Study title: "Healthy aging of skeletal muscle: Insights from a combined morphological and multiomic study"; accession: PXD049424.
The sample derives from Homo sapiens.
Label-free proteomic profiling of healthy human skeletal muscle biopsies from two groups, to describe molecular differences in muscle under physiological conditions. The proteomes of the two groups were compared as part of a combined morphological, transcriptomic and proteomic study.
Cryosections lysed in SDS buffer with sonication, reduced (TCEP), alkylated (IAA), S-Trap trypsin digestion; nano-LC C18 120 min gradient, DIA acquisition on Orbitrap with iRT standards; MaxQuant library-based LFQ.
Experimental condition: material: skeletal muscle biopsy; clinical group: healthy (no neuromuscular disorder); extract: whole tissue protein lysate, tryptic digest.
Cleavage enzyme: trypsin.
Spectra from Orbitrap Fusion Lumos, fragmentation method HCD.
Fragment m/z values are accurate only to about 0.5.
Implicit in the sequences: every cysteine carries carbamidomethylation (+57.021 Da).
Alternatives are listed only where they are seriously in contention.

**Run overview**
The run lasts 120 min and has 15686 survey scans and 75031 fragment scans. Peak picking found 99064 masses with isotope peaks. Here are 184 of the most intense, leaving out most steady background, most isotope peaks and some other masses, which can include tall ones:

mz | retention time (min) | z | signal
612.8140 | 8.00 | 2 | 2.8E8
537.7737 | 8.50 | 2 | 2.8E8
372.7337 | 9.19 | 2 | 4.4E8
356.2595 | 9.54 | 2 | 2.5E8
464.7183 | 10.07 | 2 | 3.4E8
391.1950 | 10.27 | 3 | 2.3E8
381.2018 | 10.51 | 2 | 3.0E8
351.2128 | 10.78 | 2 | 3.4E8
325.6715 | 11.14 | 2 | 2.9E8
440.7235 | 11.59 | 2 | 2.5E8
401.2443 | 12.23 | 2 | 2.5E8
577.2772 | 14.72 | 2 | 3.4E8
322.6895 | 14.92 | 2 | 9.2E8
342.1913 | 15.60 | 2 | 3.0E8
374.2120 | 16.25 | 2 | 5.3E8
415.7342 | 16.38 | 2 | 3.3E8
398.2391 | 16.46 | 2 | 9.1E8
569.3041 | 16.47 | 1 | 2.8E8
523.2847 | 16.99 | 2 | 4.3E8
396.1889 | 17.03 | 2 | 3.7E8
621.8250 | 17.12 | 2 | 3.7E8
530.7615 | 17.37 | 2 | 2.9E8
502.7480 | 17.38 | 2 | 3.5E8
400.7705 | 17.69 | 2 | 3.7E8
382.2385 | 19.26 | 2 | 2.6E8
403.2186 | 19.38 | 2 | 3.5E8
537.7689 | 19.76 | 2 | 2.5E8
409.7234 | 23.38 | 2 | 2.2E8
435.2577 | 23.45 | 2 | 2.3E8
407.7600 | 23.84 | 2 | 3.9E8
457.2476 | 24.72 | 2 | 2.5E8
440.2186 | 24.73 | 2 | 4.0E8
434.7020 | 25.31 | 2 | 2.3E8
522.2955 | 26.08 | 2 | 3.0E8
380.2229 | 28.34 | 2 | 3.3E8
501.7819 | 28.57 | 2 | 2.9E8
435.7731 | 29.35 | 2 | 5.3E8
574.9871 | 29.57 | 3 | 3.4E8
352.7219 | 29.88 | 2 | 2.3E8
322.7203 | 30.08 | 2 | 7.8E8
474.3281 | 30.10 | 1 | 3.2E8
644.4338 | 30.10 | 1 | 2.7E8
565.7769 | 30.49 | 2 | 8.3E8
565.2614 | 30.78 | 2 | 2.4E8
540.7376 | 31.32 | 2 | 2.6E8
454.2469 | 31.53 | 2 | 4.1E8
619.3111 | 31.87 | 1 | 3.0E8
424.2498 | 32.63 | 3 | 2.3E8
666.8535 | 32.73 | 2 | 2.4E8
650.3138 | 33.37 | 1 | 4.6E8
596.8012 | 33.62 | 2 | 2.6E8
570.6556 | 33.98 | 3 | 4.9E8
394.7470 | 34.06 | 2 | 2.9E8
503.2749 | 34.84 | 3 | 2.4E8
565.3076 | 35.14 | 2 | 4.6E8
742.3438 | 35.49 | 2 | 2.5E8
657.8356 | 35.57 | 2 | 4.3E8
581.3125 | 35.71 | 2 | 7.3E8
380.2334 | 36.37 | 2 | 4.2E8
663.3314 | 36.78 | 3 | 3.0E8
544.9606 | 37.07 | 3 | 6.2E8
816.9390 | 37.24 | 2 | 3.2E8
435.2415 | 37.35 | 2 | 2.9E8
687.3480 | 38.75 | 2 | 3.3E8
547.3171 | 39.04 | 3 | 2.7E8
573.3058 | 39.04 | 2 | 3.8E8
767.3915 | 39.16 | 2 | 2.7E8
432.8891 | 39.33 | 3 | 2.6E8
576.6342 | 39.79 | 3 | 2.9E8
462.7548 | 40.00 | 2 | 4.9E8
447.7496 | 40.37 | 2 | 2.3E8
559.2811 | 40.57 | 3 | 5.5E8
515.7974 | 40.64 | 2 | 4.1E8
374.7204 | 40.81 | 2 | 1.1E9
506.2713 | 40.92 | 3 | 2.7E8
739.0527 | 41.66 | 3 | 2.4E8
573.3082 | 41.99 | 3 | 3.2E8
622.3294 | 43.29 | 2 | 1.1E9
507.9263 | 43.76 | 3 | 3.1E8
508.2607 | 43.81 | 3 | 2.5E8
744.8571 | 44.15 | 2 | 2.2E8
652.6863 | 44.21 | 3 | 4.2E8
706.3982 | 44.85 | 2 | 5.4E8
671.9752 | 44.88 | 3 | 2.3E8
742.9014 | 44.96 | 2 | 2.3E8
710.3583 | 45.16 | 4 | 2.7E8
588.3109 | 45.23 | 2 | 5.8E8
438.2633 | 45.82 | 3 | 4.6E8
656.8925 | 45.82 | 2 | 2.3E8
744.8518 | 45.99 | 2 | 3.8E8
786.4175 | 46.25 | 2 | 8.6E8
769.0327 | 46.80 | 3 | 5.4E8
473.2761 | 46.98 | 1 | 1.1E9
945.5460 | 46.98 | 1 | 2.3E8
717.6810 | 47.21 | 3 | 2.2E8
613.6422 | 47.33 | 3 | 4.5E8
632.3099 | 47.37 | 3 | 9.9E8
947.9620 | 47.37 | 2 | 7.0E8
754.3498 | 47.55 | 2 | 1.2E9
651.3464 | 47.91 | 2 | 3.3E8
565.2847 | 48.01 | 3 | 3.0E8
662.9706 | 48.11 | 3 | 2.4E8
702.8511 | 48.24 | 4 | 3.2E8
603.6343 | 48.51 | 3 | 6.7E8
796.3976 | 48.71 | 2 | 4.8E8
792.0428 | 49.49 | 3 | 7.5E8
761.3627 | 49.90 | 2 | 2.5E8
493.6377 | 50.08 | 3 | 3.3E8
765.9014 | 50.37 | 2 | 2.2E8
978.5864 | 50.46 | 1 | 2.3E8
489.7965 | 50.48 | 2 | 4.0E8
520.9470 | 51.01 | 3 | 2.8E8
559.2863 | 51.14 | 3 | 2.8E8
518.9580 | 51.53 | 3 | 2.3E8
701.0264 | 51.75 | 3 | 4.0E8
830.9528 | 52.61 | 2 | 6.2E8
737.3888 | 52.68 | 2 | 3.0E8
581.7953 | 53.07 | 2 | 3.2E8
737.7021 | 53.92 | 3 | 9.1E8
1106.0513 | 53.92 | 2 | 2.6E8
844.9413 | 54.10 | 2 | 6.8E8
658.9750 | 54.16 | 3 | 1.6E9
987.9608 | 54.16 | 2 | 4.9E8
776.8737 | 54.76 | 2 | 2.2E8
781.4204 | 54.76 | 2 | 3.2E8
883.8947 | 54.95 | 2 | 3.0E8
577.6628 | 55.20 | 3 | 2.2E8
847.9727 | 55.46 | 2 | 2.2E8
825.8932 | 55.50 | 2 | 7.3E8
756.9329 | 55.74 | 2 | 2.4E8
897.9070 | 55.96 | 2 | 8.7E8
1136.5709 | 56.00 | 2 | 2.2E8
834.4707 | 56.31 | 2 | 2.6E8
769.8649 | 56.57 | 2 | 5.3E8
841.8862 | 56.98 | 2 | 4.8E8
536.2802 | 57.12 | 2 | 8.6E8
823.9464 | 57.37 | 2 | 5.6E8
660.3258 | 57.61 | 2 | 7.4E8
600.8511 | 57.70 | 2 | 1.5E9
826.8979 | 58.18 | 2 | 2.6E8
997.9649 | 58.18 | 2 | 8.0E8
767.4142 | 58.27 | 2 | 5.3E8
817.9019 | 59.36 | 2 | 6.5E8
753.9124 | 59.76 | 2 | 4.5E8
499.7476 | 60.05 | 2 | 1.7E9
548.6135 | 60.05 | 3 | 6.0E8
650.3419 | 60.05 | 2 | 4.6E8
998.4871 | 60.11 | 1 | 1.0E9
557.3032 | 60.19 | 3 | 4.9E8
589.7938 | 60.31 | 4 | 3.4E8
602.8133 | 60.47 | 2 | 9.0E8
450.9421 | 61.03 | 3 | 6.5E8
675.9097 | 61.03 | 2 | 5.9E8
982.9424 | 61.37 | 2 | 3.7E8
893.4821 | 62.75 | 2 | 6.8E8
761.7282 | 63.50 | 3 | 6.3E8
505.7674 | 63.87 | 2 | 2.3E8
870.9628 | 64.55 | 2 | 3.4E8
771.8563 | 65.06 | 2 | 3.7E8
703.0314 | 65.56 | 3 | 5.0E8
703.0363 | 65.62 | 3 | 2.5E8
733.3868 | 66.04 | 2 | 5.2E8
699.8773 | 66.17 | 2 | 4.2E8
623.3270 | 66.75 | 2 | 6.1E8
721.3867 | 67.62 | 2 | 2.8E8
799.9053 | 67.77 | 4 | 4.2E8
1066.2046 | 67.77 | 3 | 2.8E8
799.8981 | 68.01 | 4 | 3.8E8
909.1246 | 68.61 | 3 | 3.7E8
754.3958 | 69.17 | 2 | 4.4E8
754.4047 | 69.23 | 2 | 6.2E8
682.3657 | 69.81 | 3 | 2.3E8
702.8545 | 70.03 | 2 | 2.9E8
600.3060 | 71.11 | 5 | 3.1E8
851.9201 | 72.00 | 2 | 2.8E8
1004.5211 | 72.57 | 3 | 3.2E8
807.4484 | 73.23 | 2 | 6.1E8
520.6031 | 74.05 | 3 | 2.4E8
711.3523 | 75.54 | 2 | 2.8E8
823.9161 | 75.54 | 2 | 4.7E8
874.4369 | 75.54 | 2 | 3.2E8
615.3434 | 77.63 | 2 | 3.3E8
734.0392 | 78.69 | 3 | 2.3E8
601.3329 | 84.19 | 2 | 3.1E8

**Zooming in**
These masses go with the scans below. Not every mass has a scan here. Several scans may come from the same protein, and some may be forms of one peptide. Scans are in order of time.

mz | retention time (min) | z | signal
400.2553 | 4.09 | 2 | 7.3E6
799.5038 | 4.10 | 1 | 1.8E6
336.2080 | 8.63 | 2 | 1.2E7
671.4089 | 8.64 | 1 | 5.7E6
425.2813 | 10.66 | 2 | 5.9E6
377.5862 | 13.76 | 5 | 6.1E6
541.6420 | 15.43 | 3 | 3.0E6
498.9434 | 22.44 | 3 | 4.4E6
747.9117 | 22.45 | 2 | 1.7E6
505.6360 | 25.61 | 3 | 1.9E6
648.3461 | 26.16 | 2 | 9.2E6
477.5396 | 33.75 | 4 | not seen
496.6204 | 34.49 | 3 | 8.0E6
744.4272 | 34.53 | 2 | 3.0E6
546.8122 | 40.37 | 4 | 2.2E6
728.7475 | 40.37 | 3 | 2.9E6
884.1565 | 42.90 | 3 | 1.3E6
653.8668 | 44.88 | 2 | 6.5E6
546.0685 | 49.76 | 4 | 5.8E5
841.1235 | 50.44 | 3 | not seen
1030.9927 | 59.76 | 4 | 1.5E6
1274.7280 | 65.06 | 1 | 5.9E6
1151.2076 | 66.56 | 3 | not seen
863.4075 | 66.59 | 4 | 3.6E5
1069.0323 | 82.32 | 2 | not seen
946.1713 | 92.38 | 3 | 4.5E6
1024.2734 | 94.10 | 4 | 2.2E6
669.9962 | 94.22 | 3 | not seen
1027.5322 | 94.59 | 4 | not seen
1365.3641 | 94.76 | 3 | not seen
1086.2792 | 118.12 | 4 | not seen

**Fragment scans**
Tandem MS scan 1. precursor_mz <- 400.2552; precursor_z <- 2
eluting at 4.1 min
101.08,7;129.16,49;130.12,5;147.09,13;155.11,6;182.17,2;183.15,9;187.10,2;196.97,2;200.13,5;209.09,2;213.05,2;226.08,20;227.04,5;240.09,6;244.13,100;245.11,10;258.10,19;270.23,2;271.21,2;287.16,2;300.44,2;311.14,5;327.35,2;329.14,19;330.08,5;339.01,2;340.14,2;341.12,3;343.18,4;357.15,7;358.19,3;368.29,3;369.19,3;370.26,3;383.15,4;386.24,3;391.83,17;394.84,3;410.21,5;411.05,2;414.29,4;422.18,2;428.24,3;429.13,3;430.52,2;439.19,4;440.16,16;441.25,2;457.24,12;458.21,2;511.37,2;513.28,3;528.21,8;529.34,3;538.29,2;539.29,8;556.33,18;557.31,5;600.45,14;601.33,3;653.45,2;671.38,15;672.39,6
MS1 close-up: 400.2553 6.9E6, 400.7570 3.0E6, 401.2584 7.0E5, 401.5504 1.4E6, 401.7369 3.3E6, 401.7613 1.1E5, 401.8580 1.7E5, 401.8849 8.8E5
Peak identities:
101.08  a1
129.16  y1-H2O
147.09  y1
183.15  b2-NH3
200.13  b2
226.08  y2-H2O
244.13  y2
287.16  b3
343.18  y3
368.29  b4-H2O
369.19  b4-NH3
386.24  b4
414.29  y4
439.19  b5-H2O
440.16  b5-NH3
441.25  b5-NH3 iso1
457.24  b5
458.21  b5 iso1
513.28  y5
538.29  b6-H2O
539.29  b6-NH3
556.33  b6
557.31  b6 iso1
600.45  y6
601.33  y6 iso1
671.38  y7
672.39  y7 iso1
Peptide: KASVAVPK
P(correct): 99%
Lower-ranked matches: -

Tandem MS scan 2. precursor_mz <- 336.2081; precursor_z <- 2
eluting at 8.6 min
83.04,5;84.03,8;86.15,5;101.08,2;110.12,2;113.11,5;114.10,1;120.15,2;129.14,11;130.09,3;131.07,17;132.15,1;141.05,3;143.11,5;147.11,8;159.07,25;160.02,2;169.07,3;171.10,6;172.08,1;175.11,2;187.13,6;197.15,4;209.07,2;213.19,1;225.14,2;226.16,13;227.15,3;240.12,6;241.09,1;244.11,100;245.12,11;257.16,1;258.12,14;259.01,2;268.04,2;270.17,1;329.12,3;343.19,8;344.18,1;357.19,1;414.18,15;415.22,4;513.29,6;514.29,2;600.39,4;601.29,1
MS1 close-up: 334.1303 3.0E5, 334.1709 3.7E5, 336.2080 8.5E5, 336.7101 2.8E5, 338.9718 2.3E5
Relative to scan 1, the neutral mass is about 128.09 Da lighter. Recurring here: that scan's y1, y2, y3, y4, y5 and y6. Moved by the same mass: that scan's b3 to 159.07 (b2 here), b4 to 258.12 (b3 here), b5 to 329.12 (b4 here).
Peak identities:
129.14  y1-H2O
131.07  a2
141.05  b2-H2O
147.11  y1
159.07  b2
226.16  y2-H2O
240.12  b3-H2O
244.11  y2
258.12  b3
329.12  b4
343.19  y3
414.18  y4
415.22  y4 iso1
513.29  y5
514.29  y5 iso1
600.39  y6
601.29  y6 iso1
Peptide: ASVAVPK
P(correct): 99%
Lower-ranked matches: -

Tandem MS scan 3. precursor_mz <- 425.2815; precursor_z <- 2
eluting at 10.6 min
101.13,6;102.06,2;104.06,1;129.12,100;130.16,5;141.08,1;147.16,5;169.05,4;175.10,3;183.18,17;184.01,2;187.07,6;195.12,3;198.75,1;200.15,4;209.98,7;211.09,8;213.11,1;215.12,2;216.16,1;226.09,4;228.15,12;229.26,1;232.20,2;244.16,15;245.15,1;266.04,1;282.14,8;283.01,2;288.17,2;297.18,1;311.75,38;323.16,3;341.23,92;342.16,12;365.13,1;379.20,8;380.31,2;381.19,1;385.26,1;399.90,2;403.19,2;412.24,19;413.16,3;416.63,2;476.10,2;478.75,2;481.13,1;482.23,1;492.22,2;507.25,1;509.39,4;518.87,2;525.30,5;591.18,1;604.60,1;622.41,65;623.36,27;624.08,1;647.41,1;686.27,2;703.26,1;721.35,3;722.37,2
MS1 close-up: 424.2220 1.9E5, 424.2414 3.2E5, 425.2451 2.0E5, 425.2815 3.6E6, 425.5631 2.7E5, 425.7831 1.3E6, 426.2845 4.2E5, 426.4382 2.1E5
Peak identities:
101.13  a1
129.12  y1-H2O
147.16  y1
200.15  a2
211.09  b2-NH3
226.09  y2-H2O
228.15  b2
244.16  y2
311.75  y6++
323.16  y3-H2O
341.23  y3
412.24  y4
413.16  y4 iso1
509.39  b5
525.30  y5
622.41  y6
623.36  y6 iso1
Peptide: KVPLAPPK
P(correct): 99%
Lower-ranked matches: -

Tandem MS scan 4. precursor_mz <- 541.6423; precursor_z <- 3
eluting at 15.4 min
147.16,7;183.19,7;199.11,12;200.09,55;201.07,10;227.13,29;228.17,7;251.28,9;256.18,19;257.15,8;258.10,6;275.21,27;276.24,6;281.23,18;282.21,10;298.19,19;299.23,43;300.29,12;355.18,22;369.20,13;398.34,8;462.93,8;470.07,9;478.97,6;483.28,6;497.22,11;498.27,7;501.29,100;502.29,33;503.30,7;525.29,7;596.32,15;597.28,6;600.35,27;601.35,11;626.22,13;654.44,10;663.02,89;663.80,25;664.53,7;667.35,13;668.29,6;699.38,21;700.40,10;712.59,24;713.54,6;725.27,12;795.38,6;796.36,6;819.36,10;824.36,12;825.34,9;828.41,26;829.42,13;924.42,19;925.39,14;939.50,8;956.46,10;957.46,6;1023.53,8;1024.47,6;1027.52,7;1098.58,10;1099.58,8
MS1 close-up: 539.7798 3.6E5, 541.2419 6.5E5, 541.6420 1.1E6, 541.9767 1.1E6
Peak identities:
147.16  y1
183.19  b2-NH3
199.11  b4++
200.09  b2
251.28  y4++
275.21  y2
281.23  b3-H2O
299.23  b3
398.34  b8++
462.93  b9++
478.97  y8++
483.28  y4-H2O
501.29  y4
502.29  y4 iso1
525.29  b5
596.32  b6
597.28  b6 iso1
600.35  y5
601.35  y5 iso1
663.02  y12++
667.35  b7
668.29  b7 iso1
699.38  y6
700.40  y6 iso1
712.59  y13++
795.38  b8
828.41  y7
829.42  y7 iso1
924.42  b9
925.39  b9 iso1
939.50  y8-NH3
956.46  y8
957.46  y8 iso1
1023.53  b10
1024.47  b10 iso1
1027.52  y9
1098.58  y10
1099.58  y10 iso1
Peptide: AKVPEAAQEVVPEKK
P(correct): 99%
Lower-ranked matches: -

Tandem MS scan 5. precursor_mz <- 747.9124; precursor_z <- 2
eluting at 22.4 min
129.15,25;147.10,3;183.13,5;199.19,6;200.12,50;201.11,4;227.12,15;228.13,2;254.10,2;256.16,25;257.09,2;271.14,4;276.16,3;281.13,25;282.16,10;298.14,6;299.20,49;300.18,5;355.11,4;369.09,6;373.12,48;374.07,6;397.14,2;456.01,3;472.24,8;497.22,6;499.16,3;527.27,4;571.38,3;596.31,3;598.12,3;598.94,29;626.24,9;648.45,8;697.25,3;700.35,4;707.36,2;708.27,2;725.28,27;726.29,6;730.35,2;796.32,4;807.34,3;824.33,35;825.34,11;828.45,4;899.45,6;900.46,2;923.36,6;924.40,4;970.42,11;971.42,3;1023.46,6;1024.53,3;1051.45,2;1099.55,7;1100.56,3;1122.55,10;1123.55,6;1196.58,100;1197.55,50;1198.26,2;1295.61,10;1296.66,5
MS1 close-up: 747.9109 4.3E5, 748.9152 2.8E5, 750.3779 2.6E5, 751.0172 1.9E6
Relative to scan 4, the neutral mass is about 128.09 Da lighter. The peaks in common include scan 4's b2, b3, b6, b9, b10 and y1. Moved by the same mass: scan 4's y4 to 373.12 (y3 here), y5 to 472.24 (y4 here), y6 to 571.38 (y5 here), y7 to 700.35 (y6 here), y8 to 828.45 (y7 here).
Peak identities:
129.15  y1-H2O
147.10  y1
183.13  b2-NH3
200.12  b2
271.14  a3
276.16  y2
281.13  b3-H2O
299.20  b3
355.11  y3-H2O
373.12  y3
374.07  y3 iso1
472.24  y4
497.22  a5
571.38  y5
596.31  b6
598.94  y11++
648.45  y12++
700.35  y6
828.45  y7
899.45  y8
900.46  y8 iso1
924.40  b9
970.42  y9
971.42  y9 iso1
1023.46  b10
1024.53  b10 iso1
1099.55  y10
1100.56  y10 iso1
1122.55  b11
1123.55  b11 iso1
1196.58  y11
1197.55  y11 iso1
1295.61  y12
1296.66  y12 iso1
Peptide: AKVPEAAQEVVPEK
P(correct): 99%
Lower-ranked matches: -

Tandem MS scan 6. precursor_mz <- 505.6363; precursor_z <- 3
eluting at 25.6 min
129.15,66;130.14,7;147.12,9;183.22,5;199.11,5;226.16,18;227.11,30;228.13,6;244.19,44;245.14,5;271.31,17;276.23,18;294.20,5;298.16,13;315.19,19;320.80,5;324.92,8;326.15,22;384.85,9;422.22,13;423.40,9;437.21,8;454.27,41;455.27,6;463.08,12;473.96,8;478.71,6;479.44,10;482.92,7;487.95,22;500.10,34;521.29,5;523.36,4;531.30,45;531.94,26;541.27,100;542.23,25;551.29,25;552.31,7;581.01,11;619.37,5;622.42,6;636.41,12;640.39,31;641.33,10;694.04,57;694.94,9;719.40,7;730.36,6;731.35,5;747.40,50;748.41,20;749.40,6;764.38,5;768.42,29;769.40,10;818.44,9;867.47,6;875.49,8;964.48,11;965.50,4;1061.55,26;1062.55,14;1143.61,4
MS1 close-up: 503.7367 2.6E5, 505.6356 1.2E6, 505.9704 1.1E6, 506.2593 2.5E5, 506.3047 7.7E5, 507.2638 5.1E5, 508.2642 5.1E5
Peak identities:
129.15  y1-H2O
147.12  y1
226.16  b2
227.11  y2-NH3
244.19  y2
271.31  y5++
276.23  b5++
298.16  y3-NH3
315.19  y3
320.80  y6++
324.92  b6++
384.85  y7++
437.21  b4-NH3
454.27  b4
455.27  b4 iso1
463.08  y13+++
473.96  y9-H2O++
482.92  y9++
487.95  b9++
531.30  y10++
541.27  y5
542.23  y5 iso1
551.29  b5
552.31  b5 iso1
581.01  y11++
622.42  y6-H2O
636.41  b12++ or y12-H2O++
640.39  y6
641.33  y6 iso1
694.04  y13++
730.36  b7-NH3
747.40  b7
748.41  b7 iso1
768.42  y7
769.40  y7 iso1
867.47  y8
875.49  b8
964.48  y9
965.50  y9 iso1
1061.55  y10
1062.55  y10 iso1
1143.61  y11-NH3
Peptide: KPEVPPVKVPEAPK
P(correct): 99%
Lower-ranked matches: -

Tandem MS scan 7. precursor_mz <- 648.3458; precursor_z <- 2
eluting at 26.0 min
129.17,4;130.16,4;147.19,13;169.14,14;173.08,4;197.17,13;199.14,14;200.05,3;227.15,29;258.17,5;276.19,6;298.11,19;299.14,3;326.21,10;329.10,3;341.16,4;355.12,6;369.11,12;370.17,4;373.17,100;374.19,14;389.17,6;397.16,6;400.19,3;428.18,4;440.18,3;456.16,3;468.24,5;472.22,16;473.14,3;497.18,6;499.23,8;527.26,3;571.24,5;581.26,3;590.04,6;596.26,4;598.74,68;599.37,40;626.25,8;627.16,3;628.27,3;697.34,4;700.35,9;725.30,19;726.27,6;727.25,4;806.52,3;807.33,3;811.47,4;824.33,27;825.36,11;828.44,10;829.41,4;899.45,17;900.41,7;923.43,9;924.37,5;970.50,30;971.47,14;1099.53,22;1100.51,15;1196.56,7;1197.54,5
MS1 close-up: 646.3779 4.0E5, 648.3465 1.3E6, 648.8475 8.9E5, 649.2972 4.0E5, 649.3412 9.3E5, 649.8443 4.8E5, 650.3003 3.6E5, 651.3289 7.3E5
Against scan 5, this peptide measures about 199.13 Da lighter. Recurring here: scan 5's y5, y6, y7, y8, y9, y10, y11 and y11++. Shifted by that mass: that scan's b6 to 397.16 (b4 here), b9 to 725.30 (b7 here), b10 to 824.33 (b8 here), b11 to 923.43 (b9 here).
Peak identities:
147.19  y1
169.14  a2
197.17  b2
258.17  y2-H2O
276.19  y2
298.11  a3
326.21  b3
355.12  y3-H2O
369.11  a4
373.17  y3
374.19  y3 iso1
397.16  b4
440.18  a5
468.24  b5
472.22  y4
473.14  y4 iso1
571.24  y5
596.26  b6
598.74  y11++
697.34  a7
700.35  y6
725.30  b7
726.27  b7 iso1
807.33  b8-NH3
811.47  y7-NH3
824.33  b8
825.36  b8 iso1
828.44  y7
829.41  y7 iso1
899.45  y8
900.41  y8 iso1
923.43  b9
924.37  b9 iso1
970.50  y9
971.47  y9 iso1
1099.53  y10
1100.51  y10 iso1
1196.56  y11
1197.54  y11 iso1
Peptide: VPEAAQEVVPEK
P(correct): 99%
Lower-ranked matches: -

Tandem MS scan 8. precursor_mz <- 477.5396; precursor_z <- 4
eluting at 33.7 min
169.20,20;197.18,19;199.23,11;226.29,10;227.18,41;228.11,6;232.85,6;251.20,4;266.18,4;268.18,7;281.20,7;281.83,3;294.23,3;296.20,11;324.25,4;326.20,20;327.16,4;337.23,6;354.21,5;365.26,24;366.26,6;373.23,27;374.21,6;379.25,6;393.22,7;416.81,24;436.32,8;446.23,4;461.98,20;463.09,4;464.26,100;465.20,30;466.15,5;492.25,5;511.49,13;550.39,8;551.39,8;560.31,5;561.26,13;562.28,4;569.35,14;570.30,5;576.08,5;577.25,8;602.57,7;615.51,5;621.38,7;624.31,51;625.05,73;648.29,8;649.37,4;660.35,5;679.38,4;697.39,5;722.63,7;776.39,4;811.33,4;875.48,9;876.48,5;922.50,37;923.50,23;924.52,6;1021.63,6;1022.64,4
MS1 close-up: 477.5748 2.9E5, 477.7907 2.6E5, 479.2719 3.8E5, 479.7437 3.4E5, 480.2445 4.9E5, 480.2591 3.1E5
Peak identities:
169.20  a2
197.18  b2
268.18  a3
296.20  b3
365.26  a4
373.23  y3
374.21  y3 iso1
393.22  b4
416.81  y11+++
436.32  a5
461.98  y8++
464.26  b5
465.20  b5 iso1
511.49  y9++
561.26  b6
562.28  b6 iso1
569.35  y5
570.30  y5 iso1
576.08  y10++
624.31  y11++
660.35  b7
679.38  y6-H2O
697.39  y6
722.63  y13++
922.50  y8
923.50  y8 iso1
1021.63  y9
1022.64  y9 iso1
Peptide: VPVPAPVPEVPKKPVPEK
P(correct): 99%
Lower-ranked matches: -

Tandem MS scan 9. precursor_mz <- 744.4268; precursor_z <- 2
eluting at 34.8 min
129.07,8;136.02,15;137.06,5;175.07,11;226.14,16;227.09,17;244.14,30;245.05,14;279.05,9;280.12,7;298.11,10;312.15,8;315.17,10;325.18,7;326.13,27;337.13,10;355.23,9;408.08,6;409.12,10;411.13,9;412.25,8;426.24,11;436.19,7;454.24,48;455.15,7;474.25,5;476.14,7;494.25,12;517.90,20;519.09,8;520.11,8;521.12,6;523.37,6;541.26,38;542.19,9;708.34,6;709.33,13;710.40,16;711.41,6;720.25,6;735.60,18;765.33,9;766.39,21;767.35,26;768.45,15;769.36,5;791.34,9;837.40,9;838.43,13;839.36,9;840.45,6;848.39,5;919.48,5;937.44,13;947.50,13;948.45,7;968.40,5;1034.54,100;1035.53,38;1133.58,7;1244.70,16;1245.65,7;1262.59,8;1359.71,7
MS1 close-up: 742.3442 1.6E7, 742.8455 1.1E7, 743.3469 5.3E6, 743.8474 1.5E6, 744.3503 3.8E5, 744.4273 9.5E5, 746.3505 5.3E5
Peak identities:
129.07  y1-H2O
226.14  b2
227.09  y2-NH3
244.14  y2
298.11  y3-NH3
315.17  y3
337.13  b3-H2O
355.23  b3
426.24  a4 or y4-H2O
436.19  b4-H2O
454.24  b4
455.15  b4 iso1
474.25  b9++
517.90  y10++
541.26  y5
542.19  y5 iso1
735.60  parent-H2O++
848.39  b8
919.48  y9-H2O
937.44  y9
947.50  b9
948.45  b9 iso1
1034.54  y10
1035.53  y10 iso1
1133.58  y11
1244.70  b12
1262.59  y12
1359.71  y13
Peptide: KPEVPPVTVPEAPK
P(correct): 99%
Lower-ranked matches: -

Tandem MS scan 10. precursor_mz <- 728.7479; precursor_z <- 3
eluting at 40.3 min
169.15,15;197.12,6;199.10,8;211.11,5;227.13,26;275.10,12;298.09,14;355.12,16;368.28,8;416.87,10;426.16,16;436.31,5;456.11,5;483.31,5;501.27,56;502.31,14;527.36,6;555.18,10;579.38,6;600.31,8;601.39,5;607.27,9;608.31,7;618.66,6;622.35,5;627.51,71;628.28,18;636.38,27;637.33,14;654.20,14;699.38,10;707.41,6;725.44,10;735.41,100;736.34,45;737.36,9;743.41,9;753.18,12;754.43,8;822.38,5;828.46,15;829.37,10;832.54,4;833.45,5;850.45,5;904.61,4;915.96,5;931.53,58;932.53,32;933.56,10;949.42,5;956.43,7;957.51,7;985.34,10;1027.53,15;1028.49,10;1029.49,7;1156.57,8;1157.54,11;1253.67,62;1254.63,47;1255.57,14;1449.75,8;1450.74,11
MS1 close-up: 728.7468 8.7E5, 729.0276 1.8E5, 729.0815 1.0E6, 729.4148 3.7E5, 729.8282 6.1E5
Peak identities:
275.10  y2
355.12  b3
368.28  b7++
416.87  b8++
426.16  b4
483.31  y4-H2O
501.27  y4
502.31  y4 iso1
600.31  y5
627.51  y11++
636.38  b6
637.33  b6 iso1
699.38  y6
707.41  a7
725.44  y13++
735.41  b7
736.34  b7 iso1
743.41  b14++
828.46  y7
829.37  y7 iso1
832.54  b8
833.45  b16-H2O++
915.96  y17++
931.53  b9
932.53  b9 iso1
956.43  y8
1027.53  y9
1156.57  y10
1157.54  b11
1253.67  y11
1254.63  y11 iso1
1449.75  y13
Peptide: KPEAPIVPVPEAQEVVPEKK
P(correct): 99%
Lower-ranked matches: -

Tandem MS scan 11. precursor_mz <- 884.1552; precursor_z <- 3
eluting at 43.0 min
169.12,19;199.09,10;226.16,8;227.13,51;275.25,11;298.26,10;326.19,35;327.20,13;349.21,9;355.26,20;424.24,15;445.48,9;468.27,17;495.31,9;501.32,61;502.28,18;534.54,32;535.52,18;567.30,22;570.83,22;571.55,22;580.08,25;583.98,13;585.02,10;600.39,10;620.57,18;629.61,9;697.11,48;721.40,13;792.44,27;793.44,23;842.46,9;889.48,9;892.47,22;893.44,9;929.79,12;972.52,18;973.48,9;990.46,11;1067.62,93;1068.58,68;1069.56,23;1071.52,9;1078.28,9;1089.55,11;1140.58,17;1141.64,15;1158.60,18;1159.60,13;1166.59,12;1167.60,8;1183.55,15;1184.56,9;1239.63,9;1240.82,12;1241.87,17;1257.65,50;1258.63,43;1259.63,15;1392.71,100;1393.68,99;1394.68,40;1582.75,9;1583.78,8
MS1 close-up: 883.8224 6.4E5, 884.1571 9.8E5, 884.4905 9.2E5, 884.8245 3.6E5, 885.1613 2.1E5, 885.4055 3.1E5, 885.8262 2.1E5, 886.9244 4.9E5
Peak identities:
169.12  b2
275.25  y2
349.21  b4-H2O
445.48  b9++
495.31  b5
501.32  y4
502.28  y4 iso1
534.54  y9++
570.83  b12-H2O++
580.08  b12++
583.98  y10++
600.39  y5
629.61  b13++
697.11  y12++
721.40  b7
792.44  b8
842.46  y7
889.48  b9
929.79  y17++
1067.62  y9
1068.58  y9 iso1
1078.28  y20++
1140.58  b12-H2O
1141.64  b12-H2O iso1
1158.60  b12
1159.60  b12 iso1
1166.59  y10
1167.60  y10 iso1
1257.65  b13
1258.63  b13 iso1
1392.71  y12
1393.68  y12 iso1
1582.75  b16
1583.78  b16 iso1
Peptide: APPTKPEAPPATVPEVPQEIVPEKK isolated at M+1
P(correct): 98%
Lower-ranked matches: -

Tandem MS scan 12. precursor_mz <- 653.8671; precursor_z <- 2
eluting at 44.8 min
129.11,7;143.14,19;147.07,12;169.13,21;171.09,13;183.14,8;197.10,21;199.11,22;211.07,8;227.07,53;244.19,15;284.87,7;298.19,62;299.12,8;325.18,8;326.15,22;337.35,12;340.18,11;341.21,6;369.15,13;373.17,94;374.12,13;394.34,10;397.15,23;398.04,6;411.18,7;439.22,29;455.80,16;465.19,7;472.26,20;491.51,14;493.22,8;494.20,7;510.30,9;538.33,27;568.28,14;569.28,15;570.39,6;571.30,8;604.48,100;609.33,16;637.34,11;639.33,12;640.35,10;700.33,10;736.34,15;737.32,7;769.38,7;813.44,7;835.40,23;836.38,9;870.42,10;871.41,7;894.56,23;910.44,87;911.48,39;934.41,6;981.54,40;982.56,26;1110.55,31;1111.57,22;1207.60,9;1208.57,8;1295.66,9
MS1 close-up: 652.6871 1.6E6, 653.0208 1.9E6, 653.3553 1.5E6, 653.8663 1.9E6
Peak identities:
129.11  y1-H2O
147.07  y1
169.13  a2
197.10  b2
298.19  a3
326.15  b3
369.15  a4
373.17  y3
374.12  y3 iso1
397.15  b4
398.04  b4 iso1
455.80  y8++
472.26  y4
491.51  y9++
494.20  b5
571.30  y5
604.48  y11++
700.33  y6
736.34  b7
737.32  b7 iso1
813.44  y7
835.40  b8
836.38  b8 iso1
910.44  y8
911.48  y8 iso1
934.41  b9
981.54  y9
982.56  y9 iso1
1110.55  y10
1111.57  y10 iso1
1207.60  y11
1208.57  y11 iso1
Peptide: VPEAPIEVVPEK
P(correct): 99%
Lower-ranked matches: -

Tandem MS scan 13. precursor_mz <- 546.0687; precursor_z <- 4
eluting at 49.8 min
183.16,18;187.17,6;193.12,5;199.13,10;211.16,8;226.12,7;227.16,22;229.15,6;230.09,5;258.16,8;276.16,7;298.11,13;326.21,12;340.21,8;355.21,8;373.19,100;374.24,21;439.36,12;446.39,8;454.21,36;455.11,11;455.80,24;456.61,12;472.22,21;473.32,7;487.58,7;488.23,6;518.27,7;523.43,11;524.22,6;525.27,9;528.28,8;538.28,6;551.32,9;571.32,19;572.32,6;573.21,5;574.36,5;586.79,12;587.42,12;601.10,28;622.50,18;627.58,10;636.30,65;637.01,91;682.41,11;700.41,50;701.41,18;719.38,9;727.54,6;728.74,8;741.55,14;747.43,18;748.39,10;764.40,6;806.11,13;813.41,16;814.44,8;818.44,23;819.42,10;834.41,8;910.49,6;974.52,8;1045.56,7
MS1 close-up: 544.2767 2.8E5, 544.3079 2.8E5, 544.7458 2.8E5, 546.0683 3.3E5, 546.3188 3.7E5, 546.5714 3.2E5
Relative to scan 12, the neutral mass is about 874.53 Da heavier. Recurring here: that scan's y3, y4, y5, y6, y7, y8 and y8++.
Peak identities:
187.17  y3++
226.12  b2
258.16  y2-H2O
276.16  y2
355.21  b3
373.19  y3
454.21  b4
455.11  b4 iso1
455.80  y8++
472.22  y4
473.32  y4 iso1
551.32  b5
571.32  y5
572.32  y5 iso1
601.10  b11++
627.58  b12-H2O++
636.30  b12++
682.41  y6-H2O
700.41  y6
701.41  y6 iso1
719.38  a7
741.55  b14++
747.43  b7
748.39  b7 iso1
806.11  b15++
813.41  y7
814.44  y7 iso1
910.49  y8
974.52  b9
Peptide: KPEVPPVKVPEAPIEVVPEK
P(correct): 99%
Lower-ranked matches: -

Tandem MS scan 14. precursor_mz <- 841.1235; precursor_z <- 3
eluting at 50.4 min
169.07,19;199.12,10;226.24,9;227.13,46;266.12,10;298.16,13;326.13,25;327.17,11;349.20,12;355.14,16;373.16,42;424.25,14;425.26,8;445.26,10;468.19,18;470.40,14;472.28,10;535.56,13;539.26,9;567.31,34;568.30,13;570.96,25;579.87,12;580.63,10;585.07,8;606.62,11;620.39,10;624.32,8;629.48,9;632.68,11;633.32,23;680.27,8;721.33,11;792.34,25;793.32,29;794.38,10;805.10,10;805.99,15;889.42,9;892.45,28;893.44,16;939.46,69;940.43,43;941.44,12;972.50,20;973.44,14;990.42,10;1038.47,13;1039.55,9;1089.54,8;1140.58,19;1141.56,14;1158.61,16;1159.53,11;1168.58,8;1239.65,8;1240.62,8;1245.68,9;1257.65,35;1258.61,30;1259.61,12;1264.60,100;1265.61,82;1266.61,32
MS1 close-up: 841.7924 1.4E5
Peak identities:
169.07  b2
266.12  b3
355.14  y3-H2O
373.16  y3
445.26  b9++
470.40  y8++
472.28  y4
567.31  y5-H2O
570.96  b12-H2O++
579.87  b12++
620.39  b13-H2O++
629.48  b13++
721.33  b7
792.34  b8
889.42  b9
939.46  y8
940.43  y8 iso1
1038.47  y9
1140.58  b12-H2O
1141.56  b12-H2O iso1
1158.61  b12
1159.53  b12 iso1
1239.65  b13-H2O
1257.65  b13
1258.61  b13 iso1
1264.60  y11
1265.61  y11 iso1
Peptide: APPTKPEAPPATVPEVPQEIVPEK
P(correct): 99%
Lower-ranked matches: -

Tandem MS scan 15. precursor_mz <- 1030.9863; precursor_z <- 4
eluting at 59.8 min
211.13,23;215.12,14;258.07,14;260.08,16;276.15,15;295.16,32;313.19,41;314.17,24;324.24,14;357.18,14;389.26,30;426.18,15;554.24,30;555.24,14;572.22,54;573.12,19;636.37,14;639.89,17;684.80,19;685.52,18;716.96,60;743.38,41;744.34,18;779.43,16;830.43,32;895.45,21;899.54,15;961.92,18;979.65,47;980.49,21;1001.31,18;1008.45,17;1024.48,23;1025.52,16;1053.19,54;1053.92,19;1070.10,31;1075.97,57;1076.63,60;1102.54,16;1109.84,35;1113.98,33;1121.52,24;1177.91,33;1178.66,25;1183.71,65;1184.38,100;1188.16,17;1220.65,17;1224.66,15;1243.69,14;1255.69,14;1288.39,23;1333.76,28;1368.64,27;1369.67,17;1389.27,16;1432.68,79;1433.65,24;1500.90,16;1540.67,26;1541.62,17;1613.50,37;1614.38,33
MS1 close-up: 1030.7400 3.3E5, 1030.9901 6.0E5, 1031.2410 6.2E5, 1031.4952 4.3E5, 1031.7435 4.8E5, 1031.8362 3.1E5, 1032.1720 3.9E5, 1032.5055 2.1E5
Peak identities:
258.07  y2-H2O
260.08  b3
276.15  y2
357.18  b4
389.26  y3
426.18  b5-H2O
554.24  b6-H2O
555.24  b6-H2O iso1
572.22  b6
573.12  b6 iso1
684.80  y14++
743.38  y7
744.34  y7 iso1
830.43  y8
895.45  b9
899.54  y18++
979.65  y19++
1008.45  b19++
1024.48  y10
1025.52  y10 iso1
1053.19  y20++
1075.97  y30+++
1102.54  b11-H2O
1109.84  y21++
1183.71  y33+++
1188.16  b34+++
1288.39  y24++
1368.64  y14
1369.67  y14 iso1
1500.90  y28++
1540.67  y16
1541.62  y16 iso1
1613.50  y30++
Peptide: SGDPSQPLLPQHSSLETQLFCEQGDGGTEGHSPSGILEK isolated at M+1
P(correct): 75%
Lower-ranked matches: SGDPSQPLLPQ[+0.9840]HSSLETQLFCEQGDGGTEGHSPSGILEK [10%]

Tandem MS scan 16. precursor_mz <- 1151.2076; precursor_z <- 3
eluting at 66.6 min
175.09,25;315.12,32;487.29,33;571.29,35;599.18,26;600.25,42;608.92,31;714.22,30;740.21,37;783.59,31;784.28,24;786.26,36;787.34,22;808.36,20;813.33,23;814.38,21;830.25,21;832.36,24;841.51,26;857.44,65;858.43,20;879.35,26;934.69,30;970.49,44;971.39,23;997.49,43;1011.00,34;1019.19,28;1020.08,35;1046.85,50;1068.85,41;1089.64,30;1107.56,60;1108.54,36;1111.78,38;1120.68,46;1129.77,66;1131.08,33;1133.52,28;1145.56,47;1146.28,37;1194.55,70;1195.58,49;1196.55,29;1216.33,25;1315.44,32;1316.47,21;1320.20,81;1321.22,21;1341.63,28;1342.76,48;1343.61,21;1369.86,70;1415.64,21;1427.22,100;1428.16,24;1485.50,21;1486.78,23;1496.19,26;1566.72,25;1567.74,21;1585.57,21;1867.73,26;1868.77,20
Peak identities: no ion series assigned
Peptide: unassigned

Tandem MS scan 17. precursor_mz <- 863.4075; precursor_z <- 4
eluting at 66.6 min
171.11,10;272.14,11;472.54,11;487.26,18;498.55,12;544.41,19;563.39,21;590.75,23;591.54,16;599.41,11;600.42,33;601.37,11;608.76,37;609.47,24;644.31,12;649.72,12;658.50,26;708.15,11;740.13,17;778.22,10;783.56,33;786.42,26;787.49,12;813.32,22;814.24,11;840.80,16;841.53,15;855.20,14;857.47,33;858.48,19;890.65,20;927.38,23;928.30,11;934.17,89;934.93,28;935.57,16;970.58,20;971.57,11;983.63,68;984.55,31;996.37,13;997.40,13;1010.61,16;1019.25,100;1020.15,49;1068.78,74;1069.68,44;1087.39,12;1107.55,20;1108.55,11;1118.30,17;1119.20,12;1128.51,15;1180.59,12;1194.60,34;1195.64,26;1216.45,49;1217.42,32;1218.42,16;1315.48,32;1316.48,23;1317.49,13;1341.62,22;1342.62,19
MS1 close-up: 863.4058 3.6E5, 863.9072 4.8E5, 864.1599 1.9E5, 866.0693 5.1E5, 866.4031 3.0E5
Peak identities:
272.14  y2
487.26  y4
544.41  b9++
600.42  y5
601.37  y5 iso1
608.76  b10++
658.50  b11++
783.56  y13++
786.42  y6
787.49  y6 iso1
813.32  b7
814.24  b7 iso1
857.47  y7
858.48  y7 iso1
890.65  y15++
927.38  b8
928.30  b8 iso1
934.17  y16++
970.58  y8
971.57  y8 iso1
983.63  y17++
997.40  y26+++
1019.25  y18++
1068.78  y19++
1087.39  b9
1107.55  y9
1108.55  y9 iso1
1118.30  y20++
1194.60  y10
1195.64  y10 iso1
1216.45  b10
1217.42  b10 iso1
1315.48  b11
1316.48  b11 iso1
1341.62  y11
1342.62  y11 iso1
Peptide: ANEFHDVNCEVVAVSVDSHFSHLAWINTPR
P(correct): 90%
Lower-ranked matches: -

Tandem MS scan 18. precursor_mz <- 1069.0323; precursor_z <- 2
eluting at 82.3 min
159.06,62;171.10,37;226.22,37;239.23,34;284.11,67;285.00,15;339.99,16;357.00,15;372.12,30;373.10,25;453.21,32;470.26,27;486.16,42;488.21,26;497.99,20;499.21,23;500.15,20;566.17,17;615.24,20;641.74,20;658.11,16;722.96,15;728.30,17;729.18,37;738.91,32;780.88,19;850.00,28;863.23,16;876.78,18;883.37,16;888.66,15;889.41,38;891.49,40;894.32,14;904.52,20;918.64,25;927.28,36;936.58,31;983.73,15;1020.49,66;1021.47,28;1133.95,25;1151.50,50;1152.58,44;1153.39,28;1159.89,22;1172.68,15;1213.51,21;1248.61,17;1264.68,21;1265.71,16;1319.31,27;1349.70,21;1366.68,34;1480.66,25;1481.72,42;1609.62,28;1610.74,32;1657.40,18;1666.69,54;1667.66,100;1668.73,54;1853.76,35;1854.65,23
Peak identities: no ion series assigned
Peptide: no confident match

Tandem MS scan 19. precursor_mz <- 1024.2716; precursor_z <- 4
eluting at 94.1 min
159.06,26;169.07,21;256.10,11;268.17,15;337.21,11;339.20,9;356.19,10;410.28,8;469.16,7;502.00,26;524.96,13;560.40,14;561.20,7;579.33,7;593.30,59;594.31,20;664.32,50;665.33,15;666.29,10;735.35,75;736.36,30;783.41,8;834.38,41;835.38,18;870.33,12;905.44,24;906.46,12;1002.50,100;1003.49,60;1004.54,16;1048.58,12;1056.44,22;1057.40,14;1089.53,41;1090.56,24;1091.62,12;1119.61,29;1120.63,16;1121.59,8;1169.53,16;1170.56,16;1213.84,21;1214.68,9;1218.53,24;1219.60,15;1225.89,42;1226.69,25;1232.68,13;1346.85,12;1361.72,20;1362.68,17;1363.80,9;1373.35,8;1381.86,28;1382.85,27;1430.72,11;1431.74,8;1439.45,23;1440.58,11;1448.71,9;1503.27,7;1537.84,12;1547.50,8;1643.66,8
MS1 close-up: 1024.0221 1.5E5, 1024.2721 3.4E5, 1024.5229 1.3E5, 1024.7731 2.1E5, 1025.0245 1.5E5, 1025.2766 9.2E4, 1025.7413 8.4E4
Peak identities:
159.06  imm(W)
469.16  b4
502.00  y10++
593.30  y5
594.31  y5 iso1
664.32  y6
665.33  y6 iso1
735.35  y7
736.36  y7 iso1
834.38  y8
835.38  y8 iso1
870.33  b7
905.44  y9
906.46  y9 iso1
1002.50  y10
1003.49  y10 iso1
1056.44  b8
1057.40  b8 iso1
1089.53  y11
1090.56  y11 iso1
1169.53  b9
1213.84  b21++
1218.53  y12
1219.60  y12 iso1
1225.89  y24++
1373.35  b25-NH3++
1381.86  b25++
1643.66  b14
Peptide: LPEEWSQWLGGSSWPGYVRPLPPAAIESPAVAAPAYSR isolated at M+1
P(correct): 35%
Lower-ranked matches: -

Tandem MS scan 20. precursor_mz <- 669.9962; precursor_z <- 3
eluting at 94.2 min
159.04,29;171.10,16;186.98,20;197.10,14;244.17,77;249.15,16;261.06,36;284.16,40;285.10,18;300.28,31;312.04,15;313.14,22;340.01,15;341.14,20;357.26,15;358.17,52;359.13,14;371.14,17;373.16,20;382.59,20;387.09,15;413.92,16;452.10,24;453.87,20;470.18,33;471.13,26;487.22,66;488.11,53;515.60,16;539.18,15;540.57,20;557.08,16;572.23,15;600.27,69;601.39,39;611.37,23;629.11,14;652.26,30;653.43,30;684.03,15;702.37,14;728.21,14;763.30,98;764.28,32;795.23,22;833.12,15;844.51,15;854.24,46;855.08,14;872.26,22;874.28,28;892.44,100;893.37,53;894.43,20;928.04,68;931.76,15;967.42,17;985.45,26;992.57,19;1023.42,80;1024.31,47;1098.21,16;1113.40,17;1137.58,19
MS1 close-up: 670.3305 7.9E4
Peak identities:
159.04  imm(W)
171.10  b2
244.17  y2
284.16  b3
341.14  y3-NH3
358.17  y3
359.13  y3 iso1
470.18  b4
487.22  y4
600.27  y5
763.30  y6
764.28  y6 iso1
872.26  b8
892.44  y7
893.37  y7 iso1
985.45  b9
1023.42  y8
1024.31  y8 iso1
Peptide: GIIWGEDTLMEYLENPK
P(correct): 99%
Lower-ranked matches: -

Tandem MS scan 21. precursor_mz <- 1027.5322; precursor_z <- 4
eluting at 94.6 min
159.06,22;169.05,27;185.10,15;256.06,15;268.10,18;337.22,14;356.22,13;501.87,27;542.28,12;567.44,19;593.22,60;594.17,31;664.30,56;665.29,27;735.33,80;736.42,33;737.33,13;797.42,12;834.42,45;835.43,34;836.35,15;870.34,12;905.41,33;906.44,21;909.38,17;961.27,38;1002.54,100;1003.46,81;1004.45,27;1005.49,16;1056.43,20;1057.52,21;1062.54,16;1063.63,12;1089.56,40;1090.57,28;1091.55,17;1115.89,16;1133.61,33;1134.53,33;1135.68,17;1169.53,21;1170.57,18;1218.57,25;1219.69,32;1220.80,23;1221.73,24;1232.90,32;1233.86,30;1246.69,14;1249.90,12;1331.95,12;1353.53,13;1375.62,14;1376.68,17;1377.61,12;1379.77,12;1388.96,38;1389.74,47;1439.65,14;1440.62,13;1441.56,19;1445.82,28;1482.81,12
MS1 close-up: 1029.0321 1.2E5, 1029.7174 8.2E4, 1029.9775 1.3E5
Peak identities:
159.06  imm(W)
501.87  y10++
593.22  y5
594.17  y5 iso1
664.30  y6
665.29  y6 iso1
735.33  y7
736.42  y7 iso1
834.42  y8
870.34  b7
905.41  y9
906.44  y9 iso1
961.27  y28+++
1002.54  y10
1003.46  y10 iso1
1056.43  b8
1089.56  y11
1090.57  y11 iso1
1169.53  b9
1170.57  b9 iso1
1218.57  y12
1232.90  y24++
1353.53  b12-NH3 or b24++
1379.77  b25-H2O++
1388.96  b25++
1439.65  b13-H2O
1441.56  y28++
Peptide: LPEEWSQWLGGSSWPGYVR[+14.0157]PLPPAAIESPAVAAPAYSR
P(correct): 30%
Lower-ranked matches: -

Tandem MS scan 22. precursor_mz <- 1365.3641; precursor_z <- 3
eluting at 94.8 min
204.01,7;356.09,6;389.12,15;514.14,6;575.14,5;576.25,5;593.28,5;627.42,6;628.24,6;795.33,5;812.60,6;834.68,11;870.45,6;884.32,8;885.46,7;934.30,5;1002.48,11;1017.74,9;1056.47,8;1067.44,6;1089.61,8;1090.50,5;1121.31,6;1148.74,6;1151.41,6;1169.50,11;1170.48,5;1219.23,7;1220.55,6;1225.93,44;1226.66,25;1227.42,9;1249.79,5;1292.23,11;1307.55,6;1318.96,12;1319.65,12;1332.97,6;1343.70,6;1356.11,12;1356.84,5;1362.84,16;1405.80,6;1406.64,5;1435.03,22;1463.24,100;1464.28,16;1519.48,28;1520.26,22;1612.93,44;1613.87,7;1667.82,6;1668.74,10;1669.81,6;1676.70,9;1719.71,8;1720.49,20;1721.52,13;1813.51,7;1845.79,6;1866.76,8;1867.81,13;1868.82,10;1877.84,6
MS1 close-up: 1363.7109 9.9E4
Peak identities: no ion series assigned
Peptide: no reliable match

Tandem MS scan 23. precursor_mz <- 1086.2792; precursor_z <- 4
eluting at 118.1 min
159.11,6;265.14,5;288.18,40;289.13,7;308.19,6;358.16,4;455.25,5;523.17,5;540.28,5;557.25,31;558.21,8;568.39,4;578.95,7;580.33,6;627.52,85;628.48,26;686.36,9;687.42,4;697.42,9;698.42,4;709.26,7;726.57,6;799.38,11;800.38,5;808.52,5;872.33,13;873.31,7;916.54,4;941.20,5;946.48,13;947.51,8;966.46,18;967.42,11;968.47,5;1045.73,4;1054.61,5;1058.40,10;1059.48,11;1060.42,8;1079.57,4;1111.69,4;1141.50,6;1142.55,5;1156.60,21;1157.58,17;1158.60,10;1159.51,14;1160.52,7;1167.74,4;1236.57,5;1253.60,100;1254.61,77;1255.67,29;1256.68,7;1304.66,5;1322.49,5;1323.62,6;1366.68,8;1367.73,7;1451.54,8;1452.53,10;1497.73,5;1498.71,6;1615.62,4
Peak identities:
159.11  imm(W)
288.18  y2
523.17  b5
540.28  y5-NH3
557.25  y5
558.21  y5 iso1
578.95  y10++
580.33  b9++
627.52  y11++
686.36  y6
687.42  y6 iso1
709.26  b6
799.38  y7
800.38  y7 iso1
872.33  b7
873.31  b7 iso1
946.48  y8
947.51  y8 iso1
1054.61  b17++
1058.40  b8
1059.48  y9
1060.42  y9 iso1
1141.50  b9-H2O
1156.60  y10
1157.58  y10 iso1
1159.51  b9
1160.52  b9 iso1
1167.74  b19++
1236.57  y11-NH3
1253.60  y11
1254.61  y11 iso1
1322.49  b10
1366.68  y12
1367.73  y12 iso1
1451.54  b11
1497.73  y13
Peptide: SIGHQWYWTYEYTDYGGLIFNSYMLPPLFLEPGDLR
P(correct): 90%
Lower-ranked matches: -

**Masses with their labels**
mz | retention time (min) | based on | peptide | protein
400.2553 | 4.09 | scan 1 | KASVAVPK | a variant or close relative of TTN
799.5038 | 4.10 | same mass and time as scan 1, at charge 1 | KASVAVPK | a variant or close relative of TTN
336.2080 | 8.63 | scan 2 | ASVAVPK | a variant or close relative of TTN
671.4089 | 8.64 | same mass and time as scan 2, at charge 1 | ASVAVPK | a variant or close relative of TTN
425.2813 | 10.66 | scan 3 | KVPLAPPK | a variant or close relative of TTN
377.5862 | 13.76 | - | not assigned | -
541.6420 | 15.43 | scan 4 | AKVPEAAQEVVPEKK | a variant or close relative of TTN
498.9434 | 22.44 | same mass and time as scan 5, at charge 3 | AKVPEAAQEVVPEK | a variant or close relative of TTN
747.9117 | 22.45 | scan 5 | AKVPEAAQEVVPEK | a variant or close relative of TTN
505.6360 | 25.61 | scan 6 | KPEVPPVKVPEAPK | a variant or close relative of TTN
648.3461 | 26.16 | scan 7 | VPEAAQEVVPEK | a variant or close relative of TTN
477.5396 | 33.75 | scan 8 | VPVPAPVPEVPKKPVPEK | a variant or close relative of TTN
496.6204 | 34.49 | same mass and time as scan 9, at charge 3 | KPEVPPVTVPEAPK | a variant or close relative of TTN
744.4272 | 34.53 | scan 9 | KPEVPPVTVPEAPK | a variant or close relative of TTN
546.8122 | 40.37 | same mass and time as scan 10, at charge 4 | KPEAPIVPVPEAQEVVPEKK | a variant or close relative of TTN
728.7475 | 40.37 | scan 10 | KPEAPIVPVPEAQEVVPEKK | a variant or close relative of TTN
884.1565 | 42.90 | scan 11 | APPTKPEAPPATVPEVPQEIVPEKK isolated at M+1 | a variant or close relative of TTN
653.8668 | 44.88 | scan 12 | VPEAPIEVVPEK | a variant or close relative of TTN
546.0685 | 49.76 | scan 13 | KPEVPPVKVPEAPIEVVPEK | a variant or close relative of TTN
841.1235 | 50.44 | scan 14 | APPTKPEAPPATVPEVPQEIVPEK | a variant or close relative of TTN
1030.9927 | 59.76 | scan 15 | SGDPSQPLLPQHSSLETQLFCEQGDGGTEGHSPSGILEK isolated at M+1 (modification uncertain) | SLC4A1
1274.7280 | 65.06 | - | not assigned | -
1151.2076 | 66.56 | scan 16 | not assigned | -
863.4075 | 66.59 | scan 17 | ANEFHDVNCEVVAVSVDSHFSHLAWINTPR | PRDX3
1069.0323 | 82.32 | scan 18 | not assigned | -
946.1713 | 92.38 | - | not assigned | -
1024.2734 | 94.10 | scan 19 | LPEEWSQWLGGSSWPGYVRPLPPAAIESPAVAAPAYSR isolated at M+1 (only a guess) | HSPB1, if the peptide is right
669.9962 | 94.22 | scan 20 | GIIWGEDTLMEYLENPK | CYCS
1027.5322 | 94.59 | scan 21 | LPEEWSQWLGGSSWPGYVR[+14.0157]PLPPAAIESPAVAAPAYSR (only a guess) | HSPB1, if the peptide is right
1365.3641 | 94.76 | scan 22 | not assigned | -
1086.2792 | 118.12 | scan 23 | SIGHQWYWTYEYTDYGGLIFNSYMLPPLFLEPGDLR | MT-CO2

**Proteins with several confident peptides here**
- Scans 1, 2, 3, 4, 5, 6, 7, 8, 9, 10, 11, 12, 13 and 14: 14 peptides of Titin (TTN, Q8WZ42) or of its close relatives.